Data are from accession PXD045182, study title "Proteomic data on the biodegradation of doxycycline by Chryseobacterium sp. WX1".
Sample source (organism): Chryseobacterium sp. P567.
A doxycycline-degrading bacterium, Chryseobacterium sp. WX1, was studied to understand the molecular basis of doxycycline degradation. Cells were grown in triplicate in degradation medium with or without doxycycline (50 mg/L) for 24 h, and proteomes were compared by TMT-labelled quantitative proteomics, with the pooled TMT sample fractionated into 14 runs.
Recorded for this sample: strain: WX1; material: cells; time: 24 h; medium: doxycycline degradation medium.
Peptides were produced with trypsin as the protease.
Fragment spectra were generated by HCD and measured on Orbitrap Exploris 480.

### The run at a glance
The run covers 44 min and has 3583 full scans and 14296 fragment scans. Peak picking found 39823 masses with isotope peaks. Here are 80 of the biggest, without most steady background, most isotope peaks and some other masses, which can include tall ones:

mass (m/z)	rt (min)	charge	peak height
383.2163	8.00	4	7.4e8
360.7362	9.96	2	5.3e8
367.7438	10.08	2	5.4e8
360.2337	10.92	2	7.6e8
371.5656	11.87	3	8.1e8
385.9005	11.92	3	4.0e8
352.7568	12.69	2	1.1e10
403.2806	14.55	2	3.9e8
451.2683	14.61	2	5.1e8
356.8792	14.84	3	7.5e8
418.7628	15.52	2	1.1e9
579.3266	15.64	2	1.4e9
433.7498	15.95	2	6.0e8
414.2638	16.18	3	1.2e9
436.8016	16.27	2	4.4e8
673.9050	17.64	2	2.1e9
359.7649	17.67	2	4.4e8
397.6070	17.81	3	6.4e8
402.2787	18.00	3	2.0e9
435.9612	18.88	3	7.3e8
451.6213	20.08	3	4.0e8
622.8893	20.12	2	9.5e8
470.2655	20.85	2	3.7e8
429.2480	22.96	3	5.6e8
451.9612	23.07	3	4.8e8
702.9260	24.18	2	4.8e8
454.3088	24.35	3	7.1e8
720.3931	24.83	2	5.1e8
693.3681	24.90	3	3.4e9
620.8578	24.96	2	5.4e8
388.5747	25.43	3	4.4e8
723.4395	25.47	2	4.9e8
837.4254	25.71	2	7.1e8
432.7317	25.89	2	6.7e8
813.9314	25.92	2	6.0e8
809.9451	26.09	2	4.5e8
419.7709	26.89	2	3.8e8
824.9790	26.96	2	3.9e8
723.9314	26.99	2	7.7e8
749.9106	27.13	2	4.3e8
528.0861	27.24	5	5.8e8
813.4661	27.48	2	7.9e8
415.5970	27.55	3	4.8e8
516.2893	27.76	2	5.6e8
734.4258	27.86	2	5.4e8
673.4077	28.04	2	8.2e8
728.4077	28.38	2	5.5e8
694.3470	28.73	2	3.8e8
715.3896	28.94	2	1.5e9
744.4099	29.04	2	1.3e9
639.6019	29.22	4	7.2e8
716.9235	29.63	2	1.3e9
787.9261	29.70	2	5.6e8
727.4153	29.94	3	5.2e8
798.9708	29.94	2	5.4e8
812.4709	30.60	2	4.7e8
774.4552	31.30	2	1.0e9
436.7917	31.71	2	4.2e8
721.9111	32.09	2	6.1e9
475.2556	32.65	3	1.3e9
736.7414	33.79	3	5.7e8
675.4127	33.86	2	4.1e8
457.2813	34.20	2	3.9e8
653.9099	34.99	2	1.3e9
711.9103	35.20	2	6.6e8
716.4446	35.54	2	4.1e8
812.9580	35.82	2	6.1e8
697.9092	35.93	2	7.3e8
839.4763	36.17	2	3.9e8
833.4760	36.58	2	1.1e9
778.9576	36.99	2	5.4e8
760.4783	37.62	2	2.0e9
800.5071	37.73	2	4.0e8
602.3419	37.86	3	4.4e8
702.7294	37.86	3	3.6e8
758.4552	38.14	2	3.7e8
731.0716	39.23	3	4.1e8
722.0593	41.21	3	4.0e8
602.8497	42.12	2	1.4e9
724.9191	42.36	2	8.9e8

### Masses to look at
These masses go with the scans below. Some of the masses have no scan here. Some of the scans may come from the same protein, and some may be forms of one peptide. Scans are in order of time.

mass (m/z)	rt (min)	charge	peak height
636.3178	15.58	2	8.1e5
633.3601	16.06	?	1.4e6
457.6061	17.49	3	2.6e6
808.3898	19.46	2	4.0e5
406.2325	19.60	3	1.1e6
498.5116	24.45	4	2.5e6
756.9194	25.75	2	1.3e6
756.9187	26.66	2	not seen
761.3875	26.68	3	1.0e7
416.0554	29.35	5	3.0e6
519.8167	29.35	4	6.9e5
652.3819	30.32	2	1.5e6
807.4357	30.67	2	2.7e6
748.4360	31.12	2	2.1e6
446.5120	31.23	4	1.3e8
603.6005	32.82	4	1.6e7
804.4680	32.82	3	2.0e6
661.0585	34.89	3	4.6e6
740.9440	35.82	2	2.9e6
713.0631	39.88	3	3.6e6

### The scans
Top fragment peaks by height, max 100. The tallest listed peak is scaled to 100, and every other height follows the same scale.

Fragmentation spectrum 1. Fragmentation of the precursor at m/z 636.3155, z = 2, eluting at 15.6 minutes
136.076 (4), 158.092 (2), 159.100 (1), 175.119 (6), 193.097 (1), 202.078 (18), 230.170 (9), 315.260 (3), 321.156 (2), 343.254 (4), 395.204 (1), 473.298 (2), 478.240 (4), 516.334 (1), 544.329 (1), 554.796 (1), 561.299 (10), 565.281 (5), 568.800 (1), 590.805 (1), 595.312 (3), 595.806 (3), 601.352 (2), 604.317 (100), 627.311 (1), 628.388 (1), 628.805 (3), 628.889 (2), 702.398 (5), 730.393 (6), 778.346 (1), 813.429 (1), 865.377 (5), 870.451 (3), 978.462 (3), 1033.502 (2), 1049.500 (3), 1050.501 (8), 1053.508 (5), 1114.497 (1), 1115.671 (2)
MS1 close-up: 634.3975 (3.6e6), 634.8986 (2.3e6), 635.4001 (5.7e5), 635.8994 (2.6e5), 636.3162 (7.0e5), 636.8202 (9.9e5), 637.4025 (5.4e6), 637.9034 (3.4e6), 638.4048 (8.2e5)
Possible sequences:
1) [+229.1629]-LSNGEM[+15.9949]GYR (90%)
Assignments: {"136.076": "Y immonium", "158.092": "y1-NH3", "175.119": "y1", "230.170": "whole tag", "315.260": "a1", "321.156": "y2-NH3", "343.254": "b1", "395.204": "y3", "478.240": "y4-CH4SO", "516.334": "a3", "544.329": "b3", "601.352": "b4", "604.317": "p-CH4SO++", "627.311": "p-H2O++", "702.398": "a5", "730.393": "b5", "778.346": "y7-CH4SO", "813.429": "b6-CH4SO", "865.377": "y8-CH4SO", "870.451": "b7-CH4SO"}

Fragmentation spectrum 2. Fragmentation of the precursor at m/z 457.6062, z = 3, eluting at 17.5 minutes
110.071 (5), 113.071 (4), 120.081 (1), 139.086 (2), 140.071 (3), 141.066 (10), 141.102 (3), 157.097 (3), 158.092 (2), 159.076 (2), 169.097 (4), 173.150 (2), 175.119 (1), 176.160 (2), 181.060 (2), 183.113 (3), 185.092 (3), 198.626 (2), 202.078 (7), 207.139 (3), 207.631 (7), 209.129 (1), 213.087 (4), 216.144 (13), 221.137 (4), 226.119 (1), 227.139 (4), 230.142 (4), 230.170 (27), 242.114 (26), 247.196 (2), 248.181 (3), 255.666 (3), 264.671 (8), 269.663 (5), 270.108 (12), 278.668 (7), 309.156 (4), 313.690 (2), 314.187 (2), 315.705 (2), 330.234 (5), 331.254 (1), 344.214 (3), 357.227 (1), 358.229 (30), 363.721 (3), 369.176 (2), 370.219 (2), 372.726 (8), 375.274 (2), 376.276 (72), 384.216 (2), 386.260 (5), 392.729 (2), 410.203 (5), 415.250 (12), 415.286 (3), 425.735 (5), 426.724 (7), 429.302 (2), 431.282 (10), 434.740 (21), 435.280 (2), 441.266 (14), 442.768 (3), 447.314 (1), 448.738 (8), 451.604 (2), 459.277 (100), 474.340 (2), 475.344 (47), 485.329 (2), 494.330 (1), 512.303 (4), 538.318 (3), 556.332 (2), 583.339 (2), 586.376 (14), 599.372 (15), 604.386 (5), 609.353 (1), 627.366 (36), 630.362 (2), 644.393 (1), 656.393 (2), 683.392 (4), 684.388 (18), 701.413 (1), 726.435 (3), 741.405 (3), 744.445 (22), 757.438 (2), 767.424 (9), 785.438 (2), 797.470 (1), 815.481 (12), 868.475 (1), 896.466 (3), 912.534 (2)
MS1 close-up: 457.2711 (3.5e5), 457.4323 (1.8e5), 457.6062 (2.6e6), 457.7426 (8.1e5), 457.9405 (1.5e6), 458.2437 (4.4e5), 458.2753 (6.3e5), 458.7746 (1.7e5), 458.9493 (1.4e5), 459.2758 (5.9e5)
Possible sequences:
1) [+229.1629]-QTPAGT[-18.0106]EVK[+229.1629] (85%)
Assignments: {"113.071": "internal-GT[-18.0106]-CO", "141.066": "internal-GT[-18.0106]", "141.102": "internal-PA-CO", "169.097": "internal-PA", "185.092": "internal-T[-18.0106]E-CO", "213.087": "internal-T[-18.0106]E", "226.119": "internal-PAG", "230.170": "whole tag", "270.108": "internal-GT[-18.0106]E", "309.156": "internal-PAGT[-18.0106]", "330.234": "a1", "344.214": "y4++", "358.229": "b1", "363.721": "y5-H2O++", "369.176": "internal-GT[-18.0106]EV", "372.726": "y5++", "376.276": "y1", "431.282": "a2", "441.266": "b2-H2O", "451.604": "p-H2O+++", "459.277": "b2", "475.344": "y2", "538.318": "b3-H2O", "556.332": "b3", "586.376": "y3-H2O", "599.372": "a4", "604.386": "y3", "609.353": "b4-H2O", "627.366": "b4", "656.393": "a5", "684.388": "b5", "726.435": "y5-H2O", "744.445": "y5", "767.424": "b6", "797.470": "y6-H2O", "815.481": "y6", "868.475": "a7", "896.466": "b7", "912.534": "y7"}

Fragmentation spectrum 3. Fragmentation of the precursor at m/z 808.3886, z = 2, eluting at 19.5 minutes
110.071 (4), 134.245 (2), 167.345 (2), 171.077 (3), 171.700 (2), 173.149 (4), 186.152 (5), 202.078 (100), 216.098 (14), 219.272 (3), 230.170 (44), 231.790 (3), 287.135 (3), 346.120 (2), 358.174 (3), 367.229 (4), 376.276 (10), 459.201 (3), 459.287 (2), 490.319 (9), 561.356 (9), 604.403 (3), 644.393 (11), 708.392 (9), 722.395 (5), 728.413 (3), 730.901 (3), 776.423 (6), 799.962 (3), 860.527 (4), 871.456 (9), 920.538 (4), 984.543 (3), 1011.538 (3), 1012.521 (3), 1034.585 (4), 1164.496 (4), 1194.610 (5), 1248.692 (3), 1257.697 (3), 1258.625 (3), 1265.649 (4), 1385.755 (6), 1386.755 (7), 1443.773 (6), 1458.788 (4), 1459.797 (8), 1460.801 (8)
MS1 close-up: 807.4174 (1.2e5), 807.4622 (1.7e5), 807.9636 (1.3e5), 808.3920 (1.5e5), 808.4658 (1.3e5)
Possible sequences:
1) NTAAC[+57.0215]NLYM[+15.9949]ANK[+229.1629] (99%)
Assignments: {"216.098": "b2", "230.170": "whole tag", "287.135": "b3", "358.174": "b4", "376.276": "y1", "490.319": "y2", "561.356": "y3", "644.393": "y4-CH4SO", "708.392": "y4", "871.456": "y5", "920.538": "y6-CH4SO", "984.543": "y6", "1034.585": "y7-CH4SO", "1194.610": "y8-CH4SO", "1258.625": "y8", "1265.649": "y9-CH4SO"}

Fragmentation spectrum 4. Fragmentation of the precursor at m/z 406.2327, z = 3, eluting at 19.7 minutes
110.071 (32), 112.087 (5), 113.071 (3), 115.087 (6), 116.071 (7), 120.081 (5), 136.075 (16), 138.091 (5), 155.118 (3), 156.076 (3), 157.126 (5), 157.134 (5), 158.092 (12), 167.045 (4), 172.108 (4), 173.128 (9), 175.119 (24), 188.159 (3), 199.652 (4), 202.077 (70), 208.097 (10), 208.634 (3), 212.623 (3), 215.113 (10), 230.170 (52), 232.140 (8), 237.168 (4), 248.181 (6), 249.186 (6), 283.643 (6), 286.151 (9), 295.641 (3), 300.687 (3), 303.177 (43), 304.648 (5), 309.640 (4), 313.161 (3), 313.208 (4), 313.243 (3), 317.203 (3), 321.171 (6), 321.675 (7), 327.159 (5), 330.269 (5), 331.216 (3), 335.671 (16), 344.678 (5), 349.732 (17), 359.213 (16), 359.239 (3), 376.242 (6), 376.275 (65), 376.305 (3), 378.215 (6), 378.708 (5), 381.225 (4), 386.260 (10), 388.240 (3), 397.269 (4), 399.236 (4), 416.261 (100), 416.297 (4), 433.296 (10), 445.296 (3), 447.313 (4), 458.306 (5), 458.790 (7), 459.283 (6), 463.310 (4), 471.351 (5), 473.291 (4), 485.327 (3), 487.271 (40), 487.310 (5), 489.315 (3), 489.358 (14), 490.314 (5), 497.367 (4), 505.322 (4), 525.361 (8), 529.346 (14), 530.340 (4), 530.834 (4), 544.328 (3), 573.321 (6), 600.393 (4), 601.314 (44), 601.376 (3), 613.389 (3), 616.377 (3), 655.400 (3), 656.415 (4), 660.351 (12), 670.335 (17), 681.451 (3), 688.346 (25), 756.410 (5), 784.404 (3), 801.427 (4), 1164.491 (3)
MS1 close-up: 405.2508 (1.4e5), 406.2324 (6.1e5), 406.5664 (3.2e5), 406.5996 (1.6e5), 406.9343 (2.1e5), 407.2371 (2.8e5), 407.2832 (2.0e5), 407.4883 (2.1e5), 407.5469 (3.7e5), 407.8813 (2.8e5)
Possible sequences:
1) [+229.1629]-EQNSILAGR (99%)
Assignments: {"112.087": "R-NH3 immonium", "158.092": "y1-NH3", "175.119": "y1", "208.634": "y4++", "215.113": "y2-NH3", "230.170": "whole tag", "232.140": "y2", "286.151": "y3-NH3", "303.177": "y3", "331.216": "a1", "359.213": "b1", "399.236": "y4-NH3", "416.261": "y4", "487.271": "b2", "529.346": "y5", "573.321": "a3", "601.314": "b3", "616.377": "y6", "660.351": "a4", "670.335": "b4-H2O", "688.346": "b4", "784.404": "b5-NH3", "801.427": "b5"}

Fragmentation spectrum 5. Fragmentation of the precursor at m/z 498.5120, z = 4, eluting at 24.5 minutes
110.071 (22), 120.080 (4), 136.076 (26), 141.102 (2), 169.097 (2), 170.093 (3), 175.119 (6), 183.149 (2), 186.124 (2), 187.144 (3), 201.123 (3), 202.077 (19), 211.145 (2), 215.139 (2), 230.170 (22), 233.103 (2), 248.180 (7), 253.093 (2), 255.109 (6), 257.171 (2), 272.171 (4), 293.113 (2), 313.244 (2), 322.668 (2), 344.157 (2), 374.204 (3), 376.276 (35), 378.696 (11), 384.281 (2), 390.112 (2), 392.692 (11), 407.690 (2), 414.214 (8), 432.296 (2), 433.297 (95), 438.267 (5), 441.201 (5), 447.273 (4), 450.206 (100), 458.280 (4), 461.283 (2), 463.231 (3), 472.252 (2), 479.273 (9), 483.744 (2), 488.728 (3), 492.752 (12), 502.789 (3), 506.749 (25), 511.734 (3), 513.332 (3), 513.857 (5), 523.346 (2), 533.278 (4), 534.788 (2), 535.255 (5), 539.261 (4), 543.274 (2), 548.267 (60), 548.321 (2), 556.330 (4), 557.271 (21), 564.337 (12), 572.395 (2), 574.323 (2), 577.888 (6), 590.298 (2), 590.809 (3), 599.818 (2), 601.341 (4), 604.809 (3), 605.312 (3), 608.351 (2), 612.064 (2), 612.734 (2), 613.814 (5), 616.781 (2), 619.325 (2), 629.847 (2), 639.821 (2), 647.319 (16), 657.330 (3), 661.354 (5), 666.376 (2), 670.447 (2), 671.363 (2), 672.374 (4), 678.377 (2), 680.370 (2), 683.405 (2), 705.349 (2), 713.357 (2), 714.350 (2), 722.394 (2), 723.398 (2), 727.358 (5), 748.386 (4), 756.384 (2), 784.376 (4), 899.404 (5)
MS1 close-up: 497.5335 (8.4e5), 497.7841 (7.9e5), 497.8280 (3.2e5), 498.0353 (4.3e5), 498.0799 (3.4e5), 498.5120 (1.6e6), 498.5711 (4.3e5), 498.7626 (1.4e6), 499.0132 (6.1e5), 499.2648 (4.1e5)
Possible sequences:
1) [+229.1629]-SSEGGHDITLSNMGK[+229.1629] (99%)
Assignments: {"110.071": "H immonium", "187.144": "internal-IT-CO", "201.123": "internal-LS", "215.139": "internal-IT", "230.170": "whole tag", "253.093": "internal-HD", "374.204": "y5-H2O++", "376.276": "y1", "392.692": "b6++", "433.297": "y2", "441.201": "b7-H2O++", "450.206": "b7++", "506.749": "b8++", "533.278": "b3", "548.267": "b9-H2O++", "557.271": "b9++", "564.337": "y3", "590.298": "b4", "604.809": "b10-H2O++", "605.312": "b10-H2O++ iso1", "613.814": "b10++", "619.325": "a5", "647.319": "b5", "657.330": "b11++", "661.354": "y4-NH3", "678.377": "y4", "705.349": "b12-H2O++", "714.350": "b12++", "748.386": "y5-NH3", "756.384": "a6", "784.376": "b6", "899.404": "b7"}

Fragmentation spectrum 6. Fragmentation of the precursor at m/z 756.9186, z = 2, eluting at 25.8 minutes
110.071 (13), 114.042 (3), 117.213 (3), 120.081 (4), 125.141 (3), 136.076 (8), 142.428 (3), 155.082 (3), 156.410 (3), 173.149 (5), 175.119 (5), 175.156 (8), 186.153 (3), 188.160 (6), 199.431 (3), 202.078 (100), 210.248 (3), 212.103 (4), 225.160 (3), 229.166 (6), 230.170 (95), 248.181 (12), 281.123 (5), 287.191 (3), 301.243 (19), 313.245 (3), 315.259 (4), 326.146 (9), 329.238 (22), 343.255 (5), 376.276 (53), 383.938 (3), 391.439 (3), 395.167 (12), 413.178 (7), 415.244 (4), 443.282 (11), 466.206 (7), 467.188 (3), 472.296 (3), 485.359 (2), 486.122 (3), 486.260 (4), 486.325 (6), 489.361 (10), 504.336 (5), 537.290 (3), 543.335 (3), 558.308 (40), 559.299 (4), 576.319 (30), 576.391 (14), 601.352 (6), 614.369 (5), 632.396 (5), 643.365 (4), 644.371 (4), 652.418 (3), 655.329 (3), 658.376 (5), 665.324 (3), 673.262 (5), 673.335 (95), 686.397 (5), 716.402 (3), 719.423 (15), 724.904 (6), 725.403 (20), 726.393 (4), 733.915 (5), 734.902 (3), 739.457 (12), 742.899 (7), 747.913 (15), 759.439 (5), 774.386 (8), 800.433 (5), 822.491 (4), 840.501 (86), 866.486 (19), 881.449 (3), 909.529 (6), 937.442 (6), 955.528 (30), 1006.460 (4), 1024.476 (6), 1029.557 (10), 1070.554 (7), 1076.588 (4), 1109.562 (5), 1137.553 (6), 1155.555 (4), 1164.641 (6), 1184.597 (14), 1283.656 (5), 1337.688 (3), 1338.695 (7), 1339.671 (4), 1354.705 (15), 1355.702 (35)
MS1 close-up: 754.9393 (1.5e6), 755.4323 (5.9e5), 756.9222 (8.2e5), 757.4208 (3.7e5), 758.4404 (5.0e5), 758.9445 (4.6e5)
Possible sequences:
1) [+229.1629]-VNDN[+0.9840]TYSLK[+229.1629] (99%)
Assignments: {"136.076": "Y immonium", "230.170": "whole tag", "301.243": "a1", "329.238": "b1", "376.276": "y1", "443.282": "b2", "489.361": "y2", "558.308": "b3", "576.391": "y3", "655.329": "b4-H2O", "673.335": "b4", "739.457": "y4", "747.913": "p-H2O++", "774.386": "b5", "822.491": "y5-H2O", "840.501": "y5", "937.442": "b6", "955.528": "y6", "1006.460": "b7-H2O", "1024.476": "b7", "1070.554": "y7", "1109.562": "a8", "1137.553": "b8", "1184.597": "y8"}

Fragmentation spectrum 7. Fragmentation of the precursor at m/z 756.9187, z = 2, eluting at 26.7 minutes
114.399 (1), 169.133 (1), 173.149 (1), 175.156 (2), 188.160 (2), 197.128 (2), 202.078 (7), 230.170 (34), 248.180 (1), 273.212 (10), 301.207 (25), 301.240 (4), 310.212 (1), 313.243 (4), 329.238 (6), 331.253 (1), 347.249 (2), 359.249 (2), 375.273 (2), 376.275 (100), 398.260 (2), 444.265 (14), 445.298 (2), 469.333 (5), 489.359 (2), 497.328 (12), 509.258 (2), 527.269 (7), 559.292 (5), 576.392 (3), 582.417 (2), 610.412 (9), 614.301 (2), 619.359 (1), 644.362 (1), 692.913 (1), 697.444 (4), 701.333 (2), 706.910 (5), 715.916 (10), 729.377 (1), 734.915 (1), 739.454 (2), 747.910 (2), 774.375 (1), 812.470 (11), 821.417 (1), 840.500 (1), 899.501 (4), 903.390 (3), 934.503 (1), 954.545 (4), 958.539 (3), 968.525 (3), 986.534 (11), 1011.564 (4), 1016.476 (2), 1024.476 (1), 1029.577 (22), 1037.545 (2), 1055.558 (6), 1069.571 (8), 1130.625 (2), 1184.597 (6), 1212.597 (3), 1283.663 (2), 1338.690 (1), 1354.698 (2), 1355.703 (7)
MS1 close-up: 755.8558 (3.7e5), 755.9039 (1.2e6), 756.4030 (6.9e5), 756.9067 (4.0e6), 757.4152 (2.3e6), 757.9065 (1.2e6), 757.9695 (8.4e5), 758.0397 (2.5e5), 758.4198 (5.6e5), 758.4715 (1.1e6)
The same precursor as scan 6. A modification may sit on another residue here, which would move the fragments between the two sites. Shared peaks include that scan's b5, b7, y1, y2, y3, y4, y5 and y8.
Possible sequences:
1) [+229.1629]-VN[+0.9840]DNTYSLK[+229.1629] (99%)
Assignments: {"230.170": "whole tag", "301.240": "a1", "329.238": "b1", "359.249": "y1-NH3", "376.275": "y1", "444.265": "b2", "489.359": "y2", "559.292": "b3", "576.392": "y3", "739.454": "y4", "747.910": "p-H2O++", "774.375": "b5", "840.500": "y5", "954.545": "y6", "1024.476": "b7", "1069.571": "y7", "1184.597": "y8"}

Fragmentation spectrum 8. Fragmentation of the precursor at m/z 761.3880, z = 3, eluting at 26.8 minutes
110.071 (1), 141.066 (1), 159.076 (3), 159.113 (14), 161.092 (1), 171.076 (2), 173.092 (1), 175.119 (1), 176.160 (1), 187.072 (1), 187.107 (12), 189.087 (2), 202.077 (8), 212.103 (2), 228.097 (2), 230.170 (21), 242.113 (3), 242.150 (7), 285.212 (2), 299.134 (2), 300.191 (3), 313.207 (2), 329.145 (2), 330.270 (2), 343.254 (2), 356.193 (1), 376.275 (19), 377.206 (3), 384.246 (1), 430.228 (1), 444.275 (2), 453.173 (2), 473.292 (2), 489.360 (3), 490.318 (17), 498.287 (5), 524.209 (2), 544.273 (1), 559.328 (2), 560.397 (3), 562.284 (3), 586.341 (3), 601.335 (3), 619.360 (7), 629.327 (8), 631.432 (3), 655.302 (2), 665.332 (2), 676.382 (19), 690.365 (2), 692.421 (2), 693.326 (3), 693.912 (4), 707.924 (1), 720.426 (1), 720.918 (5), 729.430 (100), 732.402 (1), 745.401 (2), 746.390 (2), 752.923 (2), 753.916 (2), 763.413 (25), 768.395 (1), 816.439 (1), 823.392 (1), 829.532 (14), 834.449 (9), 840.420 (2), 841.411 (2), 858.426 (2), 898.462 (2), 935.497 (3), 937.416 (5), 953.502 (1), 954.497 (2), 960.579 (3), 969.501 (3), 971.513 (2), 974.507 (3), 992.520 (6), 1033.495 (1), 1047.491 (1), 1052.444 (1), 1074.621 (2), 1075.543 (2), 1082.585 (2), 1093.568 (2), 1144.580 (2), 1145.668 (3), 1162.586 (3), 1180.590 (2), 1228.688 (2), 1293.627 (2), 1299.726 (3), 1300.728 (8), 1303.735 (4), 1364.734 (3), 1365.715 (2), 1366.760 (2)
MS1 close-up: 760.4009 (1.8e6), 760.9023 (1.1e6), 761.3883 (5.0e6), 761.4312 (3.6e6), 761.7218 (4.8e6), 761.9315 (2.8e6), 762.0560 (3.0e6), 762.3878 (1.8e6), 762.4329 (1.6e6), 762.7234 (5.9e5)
Possible sequences:
1) SVLQNSGTALMSTGTASGENK[+229.1629] (99%)
Assignments: {"159.113": "a2", "187.107": "b2", "230.170": "whole tag", "300.191": "b3", "356.193": "internal-LQN", "376.275": "y1", "473.292": "y2-NH3", "490.318": "y2", "619.360": "y3", "629.327": "b6", "676.382": "y4", "745.401": "y5-H2O", "746.390": "y5-NH3", "763.413": "y5", "816.439": "y6-H2O", "834.449": "y6", "840.420": "b9-H2O", "841.411": "b9-NH3", "858.426": "b9", "935.497": "y7", "953.502": "b10-H2O", "971.513": "b10", "974.507": "y8-H2O", "992.520": "y8", "1093.568": "y9", "1162.586": "y10-H2O", "1180.590": "y10", "1293.627": "y11-H2O"}

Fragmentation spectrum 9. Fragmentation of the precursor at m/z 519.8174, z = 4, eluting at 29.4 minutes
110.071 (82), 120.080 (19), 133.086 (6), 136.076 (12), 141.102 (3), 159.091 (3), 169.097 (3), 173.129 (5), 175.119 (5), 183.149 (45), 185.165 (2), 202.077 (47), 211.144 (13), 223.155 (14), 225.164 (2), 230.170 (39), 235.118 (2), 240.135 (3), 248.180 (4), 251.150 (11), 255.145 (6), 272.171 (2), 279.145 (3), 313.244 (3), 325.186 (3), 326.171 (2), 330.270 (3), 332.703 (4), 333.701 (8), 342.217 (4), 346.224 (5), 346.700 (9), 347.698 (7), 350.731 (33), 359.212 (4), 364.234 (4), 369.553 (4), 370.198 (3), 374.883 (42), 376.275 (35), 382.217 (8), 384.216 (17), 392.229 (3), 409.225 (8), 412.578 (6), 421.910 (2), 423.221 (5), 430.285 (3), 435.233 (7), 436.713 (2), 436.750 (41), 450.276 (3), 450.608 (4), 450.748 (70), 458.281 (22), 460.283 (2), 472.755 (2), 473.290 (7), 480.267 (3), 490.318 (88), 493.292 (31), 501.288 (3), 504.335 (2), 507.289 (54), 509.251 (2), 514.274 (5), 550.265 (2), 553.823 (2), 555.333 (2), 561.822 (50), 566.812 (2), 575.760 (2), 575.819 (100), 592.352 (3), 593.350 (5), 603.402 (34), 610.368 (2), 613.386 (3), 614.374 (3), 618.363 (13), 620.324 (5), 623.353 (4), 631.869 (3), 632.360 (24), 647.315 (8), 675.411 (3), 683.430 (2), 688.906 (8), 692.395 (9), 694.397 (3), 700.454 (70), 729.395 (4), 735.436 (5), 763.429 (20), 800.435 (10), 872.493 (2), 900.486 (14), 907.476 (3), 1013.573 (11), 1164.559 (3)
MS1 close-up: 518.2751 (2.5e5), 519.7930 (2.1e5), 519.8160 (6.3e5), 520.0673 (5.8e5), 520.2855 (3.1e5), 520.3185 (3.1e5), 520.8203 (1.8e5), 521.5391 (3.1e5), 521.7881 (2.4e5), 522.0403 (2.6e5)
Possible sequences:
1) [+229.1629]-EVPHAHIHLIPLNK[+229.1629] (99%)
Assignments: {"110.071": "H immonium", "183.149": "internal-IP-CO", "211.144": "internal-IP", "223.155": "internal-HI-CO", "230.170": "whole tag", "235.118": "internal-PH", "251.150": "internal-HI", "325.186": "internal-PLN", "342.217": "y4-NH3++", "346.700": "b4++", "350.731": "y4++", "359.212": "b1", "364.234": "internal-IHL", "376.275": "y1", "382.217": "b5++", "384.216": "b8+++", "421.910": "b9+++", "430.285": "a2", "450.748": "b6++", "458.281": "b2", "473.290": "y2-NH3", "490.318": "y2", "507.289": "b7++", "555.333": "b3", "566.812": "b8-H2O++", "575.819": "b8++", "603.402": "y3", "623.353": "b9-H2O++", "632.360": "b9++", "683.430": "y4-NH3", "688.906": "b10++", "692.395": "b4", "700.454": "y4", "735.436": "a5", "763.429": "b5", "872.493": "a6", "900.486": "b6", "1013.573": "b7"}

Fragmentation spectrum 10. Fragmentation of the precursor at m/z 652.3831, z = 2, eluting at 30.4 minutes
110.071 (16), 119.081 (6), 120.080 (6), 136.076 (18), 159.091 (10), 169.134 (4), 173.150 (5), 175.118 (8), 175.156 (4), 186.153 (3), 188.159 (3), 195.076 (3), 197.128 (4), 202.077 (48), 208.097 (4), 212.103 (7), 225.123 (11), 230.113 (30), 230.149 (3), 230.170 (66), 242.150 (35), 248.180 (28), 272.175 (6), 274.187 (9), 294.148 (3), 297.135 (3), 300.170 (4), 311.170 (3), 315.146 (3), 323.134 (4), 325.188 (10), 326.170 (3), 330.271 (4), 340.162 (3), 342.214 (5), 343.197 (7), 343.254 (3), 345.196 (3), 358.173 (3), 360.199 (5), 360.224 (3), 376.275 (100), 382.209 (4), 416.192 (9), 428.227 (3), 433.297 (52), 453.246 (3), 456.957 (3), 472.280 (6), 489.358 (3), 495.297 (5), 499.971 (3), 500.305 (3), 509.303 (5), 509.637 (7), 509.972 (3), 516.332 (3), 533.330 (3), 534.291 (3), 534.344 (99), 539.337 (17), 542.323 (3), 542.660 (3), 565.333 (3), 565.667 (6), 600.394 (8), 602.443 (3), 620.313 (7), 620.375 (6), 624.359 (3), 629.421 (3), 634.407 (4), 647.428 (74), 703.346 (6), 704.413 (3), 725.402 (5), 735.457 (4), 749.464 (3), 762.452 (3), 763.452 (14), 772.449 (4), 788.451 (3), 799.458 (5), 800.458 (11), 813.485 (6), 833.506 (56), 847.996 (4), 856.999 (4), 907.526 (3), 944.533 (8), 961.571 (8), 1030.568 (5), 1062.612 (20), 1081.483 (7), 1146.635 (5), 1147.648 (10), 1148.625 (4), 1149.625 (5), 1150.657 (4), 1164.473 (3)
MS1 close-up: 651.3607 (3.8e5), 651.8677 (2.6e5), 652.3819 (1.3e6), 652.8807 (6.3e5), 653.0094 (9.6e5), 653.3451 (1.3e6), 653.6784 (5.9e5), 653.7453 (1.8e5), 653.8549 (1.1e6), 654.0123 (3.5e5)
Possible sequences:
1) LQTQWLTGK[+229.1629] (99%)
Assignments: {"159.091": "W immonium", "212.103": "internal-QT-H2O", "225.123": "b2-NH3", "230.113": "internal-QT", "230.170": "whole tag", "242.150": "b2", "272.175": "internal-WL-CO", "300.170": "internal-WL", "315.146": "internal-QW", "325.188": "b3-H2O", "326.170": "b3-NH3", "340.162": "internal-QTQ-H2O", "343.197": "b3", "358.173": "internal-QTQ", "376.275": "y1", "416.192": "internal-TQW", "428.227": "internal-QWL", "433.297": "y2", "453.246": "b4-H2O", "472.280": "y6-H2O++", "516.332": "y3-H2O", "534.344": "y3", "629.421": "y4-H2O", "647.428": "y4", "833.506": "y5", "944.533": "y6-NH3", "961.571": "y6", "1062.612": "y7"}

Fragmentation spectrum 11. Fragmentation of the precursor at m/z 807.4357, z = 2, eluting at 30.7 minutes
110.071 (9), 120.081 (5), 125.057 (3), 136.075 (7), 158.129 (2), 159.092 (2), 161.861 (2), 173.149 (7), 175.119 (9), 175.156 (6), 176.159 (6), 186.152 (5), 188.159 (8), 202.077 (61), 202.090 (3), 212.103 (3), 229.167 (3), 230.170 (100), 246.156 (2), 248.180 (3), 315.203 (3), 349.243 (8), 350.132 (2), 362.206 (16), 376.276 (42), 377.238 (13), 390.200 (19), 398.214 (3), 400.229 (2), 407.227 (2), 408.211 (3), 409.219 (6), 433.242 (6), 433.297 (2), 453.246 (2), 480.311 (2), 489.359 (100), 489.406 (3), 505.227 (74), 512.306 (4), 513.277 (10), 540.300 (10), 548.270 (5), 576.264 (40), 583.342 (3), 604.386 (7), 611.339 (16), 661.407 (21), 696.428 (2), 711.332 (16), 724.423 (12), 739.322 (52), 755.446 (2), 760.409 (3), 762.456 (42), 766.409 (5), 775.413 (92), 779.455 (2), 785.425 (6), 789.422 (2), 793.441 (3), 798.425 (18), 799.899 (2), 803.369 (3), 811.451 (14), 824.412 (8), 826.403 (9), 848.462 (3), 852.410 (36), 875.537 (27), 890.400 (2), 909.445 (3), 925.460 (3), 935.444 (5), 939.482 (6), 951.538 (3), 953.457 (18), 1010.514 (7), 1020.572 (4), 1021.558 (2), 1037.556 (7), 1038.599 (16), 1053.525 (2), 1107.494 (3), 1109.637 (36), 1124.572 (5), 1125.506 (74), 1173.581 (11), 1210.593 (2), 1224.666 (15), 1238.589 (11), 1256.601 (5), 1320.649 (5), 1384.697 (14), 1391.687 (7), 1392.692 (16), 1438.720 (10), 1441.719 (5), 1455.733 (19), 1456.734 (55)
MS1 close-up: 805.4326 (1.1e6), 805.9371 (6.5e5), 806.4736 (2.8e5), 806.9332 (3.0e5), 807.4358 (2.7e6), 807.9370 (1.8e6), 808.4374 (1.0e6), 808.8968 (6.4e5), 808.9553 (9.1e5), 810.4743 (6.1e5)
Possible sequences:
1) [+229.1629]-C[+57.0215]DAYLTGDLK[+229.1629] (60%)
2) [+229.1629]-C[+57.0215]DAYLTGDIK[+229.1629] (35%)
These differ only by I and L, which have the same mass.
Assignments under the best match: {"136.075": "Y immonium", "230.170": "whole tag", "350.132": "internal-DAY", "362.206": "a1", "376.276": "y1", "390.200": "b1", "489.359": "y2", "505.227": "b2", "548.270": "a3", "576.264": "b3", "604.386": "y3", "661.407": "y4", "711.332": "a4", "739.322": "b4", "762.456": "y5", "798.425": "p-H2O++", "824.412": "a5", "852.410": "b5", "875.537": "y6", "925.460": "a6", "935.444": "b6-H2O", "953.457": "b6", "1038.599": "y7", "1107.494": "b8-H2O", "1109.637": "y8", "1125.506": "b8", "1210.593": "a9", "1224.666": "y9", "1238.589": "b9"}

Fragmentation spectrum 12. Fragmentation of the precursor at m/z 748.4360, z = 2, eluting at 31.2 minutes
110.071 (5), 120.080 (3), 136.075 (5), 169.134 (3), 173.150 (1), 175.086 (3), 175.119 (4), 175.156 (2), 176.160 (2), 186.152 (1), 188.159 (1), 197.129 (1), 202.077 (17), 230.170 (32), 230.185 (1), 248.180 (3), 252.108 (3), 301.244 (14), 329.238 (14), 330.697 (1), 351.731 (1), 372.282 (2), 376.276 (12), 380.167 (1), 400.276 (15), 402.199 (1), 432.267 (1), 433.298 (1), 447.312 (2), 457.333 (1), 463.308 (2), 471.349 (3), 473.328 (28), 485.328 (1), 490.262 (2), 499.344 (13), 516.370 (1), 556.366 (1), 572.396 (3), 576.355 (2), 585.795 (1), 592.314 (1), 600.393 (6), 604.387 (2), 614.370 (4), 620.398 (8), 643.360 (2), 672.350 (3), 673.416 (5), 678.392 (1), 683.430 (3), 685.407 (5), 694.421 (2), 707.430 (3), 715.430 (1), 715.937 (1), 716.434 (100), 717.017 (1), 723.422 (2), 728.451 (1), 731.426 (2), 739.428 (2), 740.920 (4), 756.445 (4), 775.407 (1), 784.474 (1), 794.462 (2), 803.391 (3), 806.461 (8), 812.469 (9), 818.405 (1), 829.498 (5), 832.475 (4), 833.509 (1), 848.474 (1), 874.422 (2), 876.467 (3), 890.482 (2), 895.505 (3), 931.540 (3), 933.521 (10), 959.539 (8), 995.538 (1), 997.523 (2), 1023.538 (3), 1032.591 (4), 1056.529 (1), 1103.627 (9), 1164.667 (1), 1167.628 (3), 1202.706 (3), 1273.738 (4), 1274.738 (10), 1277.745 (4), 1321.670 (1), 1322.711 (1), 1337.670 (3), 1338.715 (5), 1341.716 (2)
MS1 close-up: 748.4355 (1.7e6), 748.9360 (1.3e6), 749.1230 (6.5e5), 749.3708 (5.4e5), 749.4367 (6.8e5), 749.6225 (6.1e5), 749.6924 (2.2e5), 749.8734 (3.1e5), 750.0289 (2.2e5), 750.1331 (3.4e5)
Possible sequences:
1) [+229.1629]-VAVTM[+15.9949]EFPK[+229.1629] (99%)
Assignments: {"120.080": "F immonium", "230.170": "whole tag", "301.244": "a1", "329.238": "b1", "372.282": "a2", "376.276": "y1", "400.276": "b2", "471.349": "a3", "473.328": "y2", "490.262": "y6-H2O++", "499.344": "b3", "572.396": "a4", "600.393": "b4", "620.398": "y3", "683.430": "b5-CH4SO", "716.434": "p-CH4SO++", "731.426": "y4-H2O", "739.428": "p-H2O++", "812.469": "b6-CH4SO", "832.475": "y5-CH4SO", "848.474": "a6", "876.467": "b6", "933.521": "y6-CH4SO", "959.539": "b7-CH4SO", "995.538": "a7", "997.523": "y6", "1023.538": "b7", "1032.591": "y7-CH4SO", "1103.627": "y8-CH4SO", "1167.628": "y8"}

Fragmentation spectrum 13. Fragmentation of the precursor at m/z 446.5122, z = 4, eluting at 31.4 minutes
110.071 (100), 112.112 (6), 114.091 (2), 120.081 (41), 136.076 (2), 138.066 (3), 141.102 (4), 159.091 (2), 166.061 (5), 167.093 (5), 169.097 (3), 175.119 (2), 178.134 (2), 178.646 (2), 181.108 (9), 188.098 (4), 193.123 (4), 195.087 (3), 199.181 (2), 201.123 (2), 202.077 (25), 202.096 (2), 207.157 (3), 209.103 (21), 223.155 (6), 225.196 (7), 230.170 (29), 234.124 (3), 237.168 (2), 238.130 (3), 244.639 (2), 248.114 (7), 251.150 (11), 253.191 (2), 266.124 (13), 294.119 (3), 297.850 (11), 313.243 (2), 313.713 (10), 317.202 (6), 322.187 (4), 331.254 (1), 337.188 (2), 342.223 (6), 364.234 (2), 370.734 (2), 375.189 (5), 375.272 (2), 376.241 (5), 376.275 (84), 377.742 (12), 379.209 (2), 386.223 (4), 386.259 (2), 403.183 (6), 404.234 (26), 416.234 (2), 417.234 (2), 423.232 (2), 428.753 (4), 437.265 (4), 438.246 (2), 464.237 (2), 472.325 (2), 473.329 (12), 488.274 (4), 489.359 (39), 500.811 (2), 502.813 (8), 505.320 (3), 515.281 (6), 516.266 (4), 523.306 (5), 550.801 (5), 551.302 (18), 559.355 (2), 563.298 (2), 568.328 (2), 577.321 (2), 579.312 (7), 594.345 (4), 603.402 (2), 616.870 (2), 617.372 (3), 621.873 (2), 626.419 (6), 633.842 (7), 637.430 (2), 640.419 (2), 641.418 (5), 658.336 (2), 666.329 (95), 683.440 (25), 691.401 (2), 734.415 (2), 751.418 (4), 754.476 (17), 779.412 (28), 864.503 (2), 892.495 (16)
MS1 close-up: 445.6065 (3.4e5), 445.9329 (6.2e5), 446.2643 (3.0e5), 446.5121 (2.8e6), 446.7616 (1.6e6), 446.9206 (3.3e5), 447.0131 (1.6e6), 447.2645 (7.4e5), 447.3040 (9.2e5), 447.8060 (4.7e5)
Possible sequences:
1) [+229.1629]-SSFDLLHAGHIK[+229.1629] (99%)
Assignments: {"110.071": "H immonium", "120.081": "F immonium", "167.093": "internal-GH-CO", "181.108": "internal-HA-CO", "195.087": "internal-GH", "209.103": "internal-HA", "223.155": "internal-LH-CO", "230.170": "whole tag", "251.150": "internal-LH", "266.124": "internal-HAG", "297.850": "y6+++", "313.713": "y3++", "317.202": "b1", "322.187": "internal-LHA", "342.223": "y4++", "364.234": "internal-LLH", "376.241": "a2", "376.275": "y1", "377.742": "y5++", "379.209": "internal-LHAG", "386.223": "b2-H2O", "403.183": "internal-HAGH", "404.234": "b2", "489.359": "y2", "502.813": "y7++", "515.281": "b7++", "523.306": "a3", "550.801": "b8++", "551.302": "b3", "559.355": "y8++", "579.312": "b9++", "616.870": "y9++", "617.372": "y9++ iso1", "626.419": "y3", "666.329": "b4", "683.440": "y4", "751.418": "a5", "754.476": "y5", "779.412": "b5", "864.503": "a6", "892.495": "b6"}

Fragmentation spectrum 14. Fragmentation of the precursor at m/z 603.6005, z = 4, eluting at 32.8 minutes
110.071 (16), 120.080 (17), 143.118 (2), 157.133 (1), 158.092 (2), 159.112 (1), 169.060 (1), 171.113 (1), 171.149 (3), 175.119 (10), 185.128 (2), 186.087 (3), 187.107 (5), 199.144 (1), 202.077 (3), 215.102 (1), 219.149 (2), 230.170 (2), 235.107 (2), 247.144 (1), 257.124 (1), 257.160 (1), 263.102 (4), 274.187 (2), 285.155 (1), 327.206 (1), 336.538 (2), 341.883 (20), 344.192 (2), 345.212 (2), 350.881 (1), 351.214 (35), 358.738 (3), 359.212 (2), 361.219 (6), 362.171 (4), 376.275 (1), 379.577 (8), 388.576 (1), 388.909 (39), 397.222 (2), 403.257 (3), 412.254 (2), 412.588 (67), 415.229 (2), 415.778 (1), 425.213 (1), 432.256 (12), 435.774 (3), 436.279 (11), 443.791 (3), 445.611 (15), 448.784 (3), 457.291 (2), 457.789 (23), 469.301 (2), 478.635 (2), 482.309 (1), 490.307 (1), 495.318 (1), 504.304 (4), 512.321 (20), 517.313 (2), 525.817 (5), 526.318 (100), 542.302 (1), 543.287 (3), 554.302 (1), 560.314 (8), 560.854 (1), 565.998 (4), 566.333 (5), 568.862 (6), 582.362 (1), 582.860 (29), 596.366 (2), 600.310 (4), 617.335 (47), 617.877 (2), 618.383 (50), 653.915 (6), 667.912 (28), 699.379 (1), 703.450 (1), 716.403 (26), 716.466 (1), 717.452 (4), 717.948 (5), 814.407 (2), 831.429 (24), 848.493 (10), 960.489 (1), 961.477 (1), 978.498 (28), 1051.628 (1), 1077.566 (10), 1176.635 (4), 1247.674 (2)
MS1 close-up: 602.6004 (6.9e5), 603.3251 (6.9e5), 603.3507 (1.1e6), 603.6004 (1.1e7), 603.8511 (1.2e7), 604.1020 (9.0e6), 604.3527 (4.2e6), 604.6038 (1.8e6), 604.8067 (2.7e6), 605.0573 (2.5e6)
Possible sequences:
1) [+229.1629]-EK[+229.1629]PTHLAVVFDVGQASVR (99%)
Assignments: {"110.071": "H immonium", "120.080": "F immonium", "143.118": "internal-AV-CO", "157.133": "internal-LA-CO", "158.092": "y1-NH3", "159.112": "internal-SV-CO", "171.113": "internal-AV", "171.149": "internal-VV-CO", "175.119": "y1", "185.128": "internal-LA", "186.087": "internal-GQ", "187.107": "internal-SV", "199.144": "internal-VV", "215.102": "internal-DV", "219.149": "internal-VF-CO", "230.170": "whole tag", "235.107": "internal-FD-CO", "247.144": "internal-VF", "257.124": "internal-GQA", "257.160": "y2-NH3", "263.102": "internal-FD", "274.187": "y2", "285.155": "internal-VGQ", "344.192": "y3-NH3", "351.214": "b5+++", "358.738": "b2++", "359.212": "b1", "361.219": "y3", "362.171": "internal-VFD", "388.909": "b6+++", "412.588": "b7+++", "415.229": "y4-NH3", "432.256": "y4", "445.611": "b8+++", "448.784": "b4-H2O++", "457.789": "b4++", "478.635": "b9+++", "517.313": "b5-H2O++", "526.318": "b5++", "542.302": "y5-H2O", "543.287": "y5-NH3", "560.314": "y5", "565.998": "b11+++", "566.333": "b11+++ iso1", "582.860": "b6++", "600.310": "y6-NH3", "617.335": "y6", "618.383": "b7++", "667.912": "b8++", "699.379": "y7-NH3", "716.403": "y7", "716.466": "b2", "717.452": "b9++", "717.948": "b9++ iso1", "814.407": "y8-NH3", "831.429": "y8", "848.493": "b11++", "960.489": "y9-H2O", "961.477": "y9-NH3", "978.498": "y9", "1051.628": "b5", "1077.566": "y10", "1176.635": "y11", "1247.674": "y12"}

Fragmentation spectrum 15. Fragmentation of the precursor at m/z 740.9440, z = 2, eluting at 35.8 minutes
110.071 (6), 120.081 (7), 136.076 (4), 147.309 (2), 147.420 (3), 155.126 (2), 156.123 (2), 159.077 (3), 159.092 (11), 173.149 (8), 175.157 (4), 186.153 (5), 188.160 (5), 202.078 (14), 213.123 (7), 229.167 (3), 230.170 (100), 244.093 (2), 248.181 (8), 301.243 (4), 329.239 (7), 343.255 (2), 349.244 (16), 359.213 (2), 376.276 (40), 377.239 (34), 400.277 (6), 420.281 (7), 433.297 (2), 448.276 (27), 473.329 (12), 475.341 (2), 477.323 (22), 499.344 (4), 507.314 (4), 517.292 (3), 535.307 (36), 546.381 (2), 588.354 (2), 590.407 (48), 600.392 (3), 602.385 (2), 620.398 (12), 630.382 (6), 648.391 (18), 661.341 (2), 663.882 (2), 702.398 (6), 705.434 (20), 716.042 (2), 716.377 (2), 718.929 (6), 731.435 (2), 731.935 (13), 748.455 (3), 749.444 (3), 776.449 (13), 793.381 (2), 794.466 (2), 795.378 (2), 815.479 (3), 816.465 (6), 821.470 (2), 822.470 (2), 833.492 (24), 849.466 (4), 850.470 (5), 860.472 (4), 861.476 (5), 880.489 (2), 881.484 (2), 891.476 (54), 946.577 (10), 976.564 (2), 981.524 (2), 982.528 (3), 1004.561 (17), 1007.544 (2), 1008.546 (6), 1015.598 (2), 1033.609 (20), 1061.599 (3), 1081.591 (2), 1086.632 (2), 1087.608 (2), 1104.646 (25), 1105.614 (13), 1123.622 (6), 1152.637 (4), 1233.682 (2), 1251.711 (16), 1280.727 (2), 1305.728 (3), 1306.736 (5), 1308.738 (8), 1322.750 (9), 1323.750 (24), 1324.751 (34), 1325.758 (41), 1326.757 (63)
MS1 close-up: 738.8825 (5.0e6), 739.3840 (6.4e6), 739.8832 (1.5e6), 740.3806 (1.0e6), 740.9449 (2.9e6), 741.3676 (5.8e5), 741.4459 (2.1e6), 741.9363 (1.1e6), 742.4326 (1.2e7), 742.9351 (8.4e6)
Possible sequences:
1) [+229.1629]-VAVTMEFPK[+229.1629] isolated at M+1 (90%)
Assignments: {"120.081": "F immonium", "230.170": "whole tag", "301.243": "a1", "329.239": "b1", "376.276": "y1", "400.277": "b2", "473.329": "y2", "499.344": "b3", "600.392": "b4", "602.385": "y3-H2O", "620.398": "y3", "731.435": "b5", "749.444": "y4", "860.472": "b6", "861.476": "b6 iso1", "880.489": "y5", "981.524": "y6", "982.528": "y6 iso1", "1007.544": "b7", "1008.546": "b7 iso1"}

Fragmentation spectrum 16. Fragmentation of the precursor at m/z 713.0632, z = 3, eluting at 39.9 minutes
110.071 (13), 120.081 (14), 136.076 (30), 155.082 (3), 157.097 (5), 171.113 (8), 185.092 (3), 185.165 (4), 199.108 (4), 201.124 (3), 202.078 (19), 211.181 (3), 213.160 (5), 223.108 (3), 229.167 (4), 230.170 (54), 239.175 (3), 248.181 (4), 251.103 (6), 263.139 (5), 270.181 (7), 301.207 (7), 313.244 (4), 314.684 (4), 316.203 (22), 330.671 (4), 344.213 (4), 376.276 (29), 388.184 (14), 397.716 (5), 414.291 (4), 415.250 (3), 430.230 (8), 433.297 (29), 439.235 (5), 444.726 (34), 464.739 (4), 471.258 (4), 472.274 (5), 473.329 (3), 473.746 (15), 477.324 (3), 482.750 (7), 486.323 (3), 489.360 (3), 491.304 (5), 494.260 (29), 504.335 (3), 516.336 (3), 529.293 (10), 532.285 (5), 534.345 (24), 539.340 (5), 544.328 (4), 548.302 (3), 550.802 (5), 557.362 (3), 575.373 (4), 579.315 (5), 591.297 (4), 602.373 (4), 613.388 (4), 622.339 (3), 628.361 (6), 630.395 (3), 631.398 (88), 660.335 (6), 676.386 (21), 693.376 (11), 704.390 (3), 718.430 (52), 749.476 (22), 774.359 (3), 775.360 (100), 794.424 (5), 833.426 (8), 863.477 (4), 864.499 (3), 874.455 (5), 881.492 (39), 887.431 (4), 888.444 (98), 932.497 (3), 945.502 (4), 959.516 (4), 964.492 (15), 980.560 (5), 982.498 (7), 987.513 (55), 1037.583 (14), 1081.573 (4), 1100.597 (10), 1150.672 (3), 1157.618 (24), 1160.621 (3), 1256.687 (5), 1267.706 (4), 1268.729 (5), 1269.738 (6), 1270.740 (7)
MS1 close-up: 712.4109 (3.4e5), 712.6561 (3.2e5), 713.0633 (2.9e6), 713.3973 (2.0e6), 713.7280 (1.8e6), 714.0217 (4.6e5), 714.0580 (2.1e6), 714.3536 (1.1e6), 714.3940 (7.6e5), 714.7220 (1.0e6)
Possible sequences:
1) [+229.1629]-NAGGMDLVLGVYSPTGK[+229.1629] (99%)
Assignments: {"136.076": "Y immonium", "157.097": "internal-GV", "171.113": "internal-LG", "185.092": "internal-SP", "185.165": "internal-LV-CO", "199.108": "internal-PT", "213.160": "internal-LV", "223.108": "internal-YS-CO", "230.170": "whole tag", "251.103": "internal-YS", "263.139": "internal-VY", "270.181": "internal-VLG", "316.203": "y4++", "344.213": "b1", "376.276": "y1", "415.250": "b2", "433.297": "y2", "472.274": "b3", "516.336": "y3-H2O", "529.293": "b4", "534.345": "y3", "613.388": "y4-H2O", "631.398": "y4", "660.335": "b5", "718.430": "y5", "775.360": "b6", "863.477": "y6-H2O", "881.492": "y6", "888.444": "b7", "959.516": "a8", "980.560": "y7", "987.513": "b8", "1037.583": "y8", "1100.597": "b9", "1150.672": "y9", "1157.618": "b10", "1256.687": "b11"}

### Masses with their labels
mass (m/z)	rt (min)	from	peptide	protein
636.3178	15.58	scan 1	[+229.1629]-LSNGEM[+15.9949]GYR	Peptidase M61 (A0A411DQB2)
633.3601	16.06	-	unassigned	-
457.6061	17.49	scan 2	[+229.1629]-QTPAGT[-18.0106]EVK[+229.1629]	polA
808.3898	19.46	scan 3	NTAAC[+57.0215]NLYM[+15.9949]ANK[+229.1629]	mannose-1-phosphate guanylyltransferase (A0A411DU89)
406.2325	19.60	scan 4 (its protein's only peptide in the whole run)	[+229.1629]-EQNSILAGR	TraR/DksA family transcriptional regulator (A0A1Z3W5J0) (rests on one peptide)
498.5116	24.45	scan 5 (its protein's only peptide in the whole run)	[+229.1629]-SSEGGHDITLSNMGK[+229.1629]	Phthiocerol/phthiodiolone dimycocerosyl transferase (A0A411DKP1) (rests on one peptide)
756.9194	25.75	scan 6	[+229.1629]-VNDN[+0.9840]TYSLK[+229.1629]	Peptidase M61 (A0A411DQB2)
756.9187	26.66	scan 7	[+229.1629]-VN[+0.9840]DNTYSLK[+229.1629]	Peptidase M61 (A0A411DQB2)
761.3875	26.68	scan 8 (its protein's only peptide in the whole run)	SVLQNSGTALMSTGTASGENK[+229.1629]	ftsZ (rests on one peptide)
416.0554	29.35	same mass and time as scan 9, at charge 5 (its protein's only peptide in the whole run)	[+229.1629]-EVPHAHIHLIPLNK[+229.1629]	HIT family protein (A0A411DSL3) (rests on one peptide)
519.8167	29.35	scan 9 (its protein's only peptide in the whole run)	[+229.1629]-EVPHAHIHLIPLNK[+229.1629]	HIT family protein (A0A411DSL3) (rests on one peptide)
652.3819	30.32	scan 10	LQTQWLTGK[+229.1629]	a variant or close relative of Peptidase M61 (A0A411DQB2)
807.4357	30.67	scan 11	[+229.1629]-C[+57.0215]DAYLTGDLK[+229.1629] (I or L uncertain)	GTP cyclohydrolase 1 type 2 homolog (A0A411DLH3)
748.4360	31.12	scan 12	[+229.1629]-VAVTM[+15.9949]EFPK[+229.1629]	Peptidase M61 (A0A411DQB2)
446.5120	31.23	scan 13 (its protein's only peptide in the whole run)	[+229.1629]-SSFDLLHAGHIK[+229.1629]	Glycerol-3-phosphate cytidylyltransferase (A0A1Z3VYK0) (rests on one peptide)
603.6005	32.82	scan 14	[+229.1629]-EK[+229.1629]PTHLAVVFDVGQASVR	polA
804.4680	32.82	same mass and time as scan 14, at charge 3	[+229.1629]-EK[+229.1629]PTHLAVVFDVGQASVR	polA
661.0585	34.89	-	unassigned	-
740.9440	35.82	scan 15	[+229.1629]-VAVTMEFPK[+229.1629] isolated at M+1	Peptidase M61 (A0A411DQB2)
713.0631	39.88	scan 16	[+229.1629]-NAGGMDLVLGVYSPTGK[+229.1629]	Peptidase M61 (A0A411DQB2)

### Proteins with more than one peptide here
- Scans 1, 6, 7, 10, 12, 15 and 16: 5 peptides of Peptidase M61 (EU348_15740, A0A411DQB2, Chryseobacterium indologenes) or of its close relatives.
- Scans 2 and 14: 2 peptides of DNA polymerase I (polA, A0A411DN72, Chryseobacterium indologenes). These scans cover residues 55-72 and 312-320 of its 944 residues.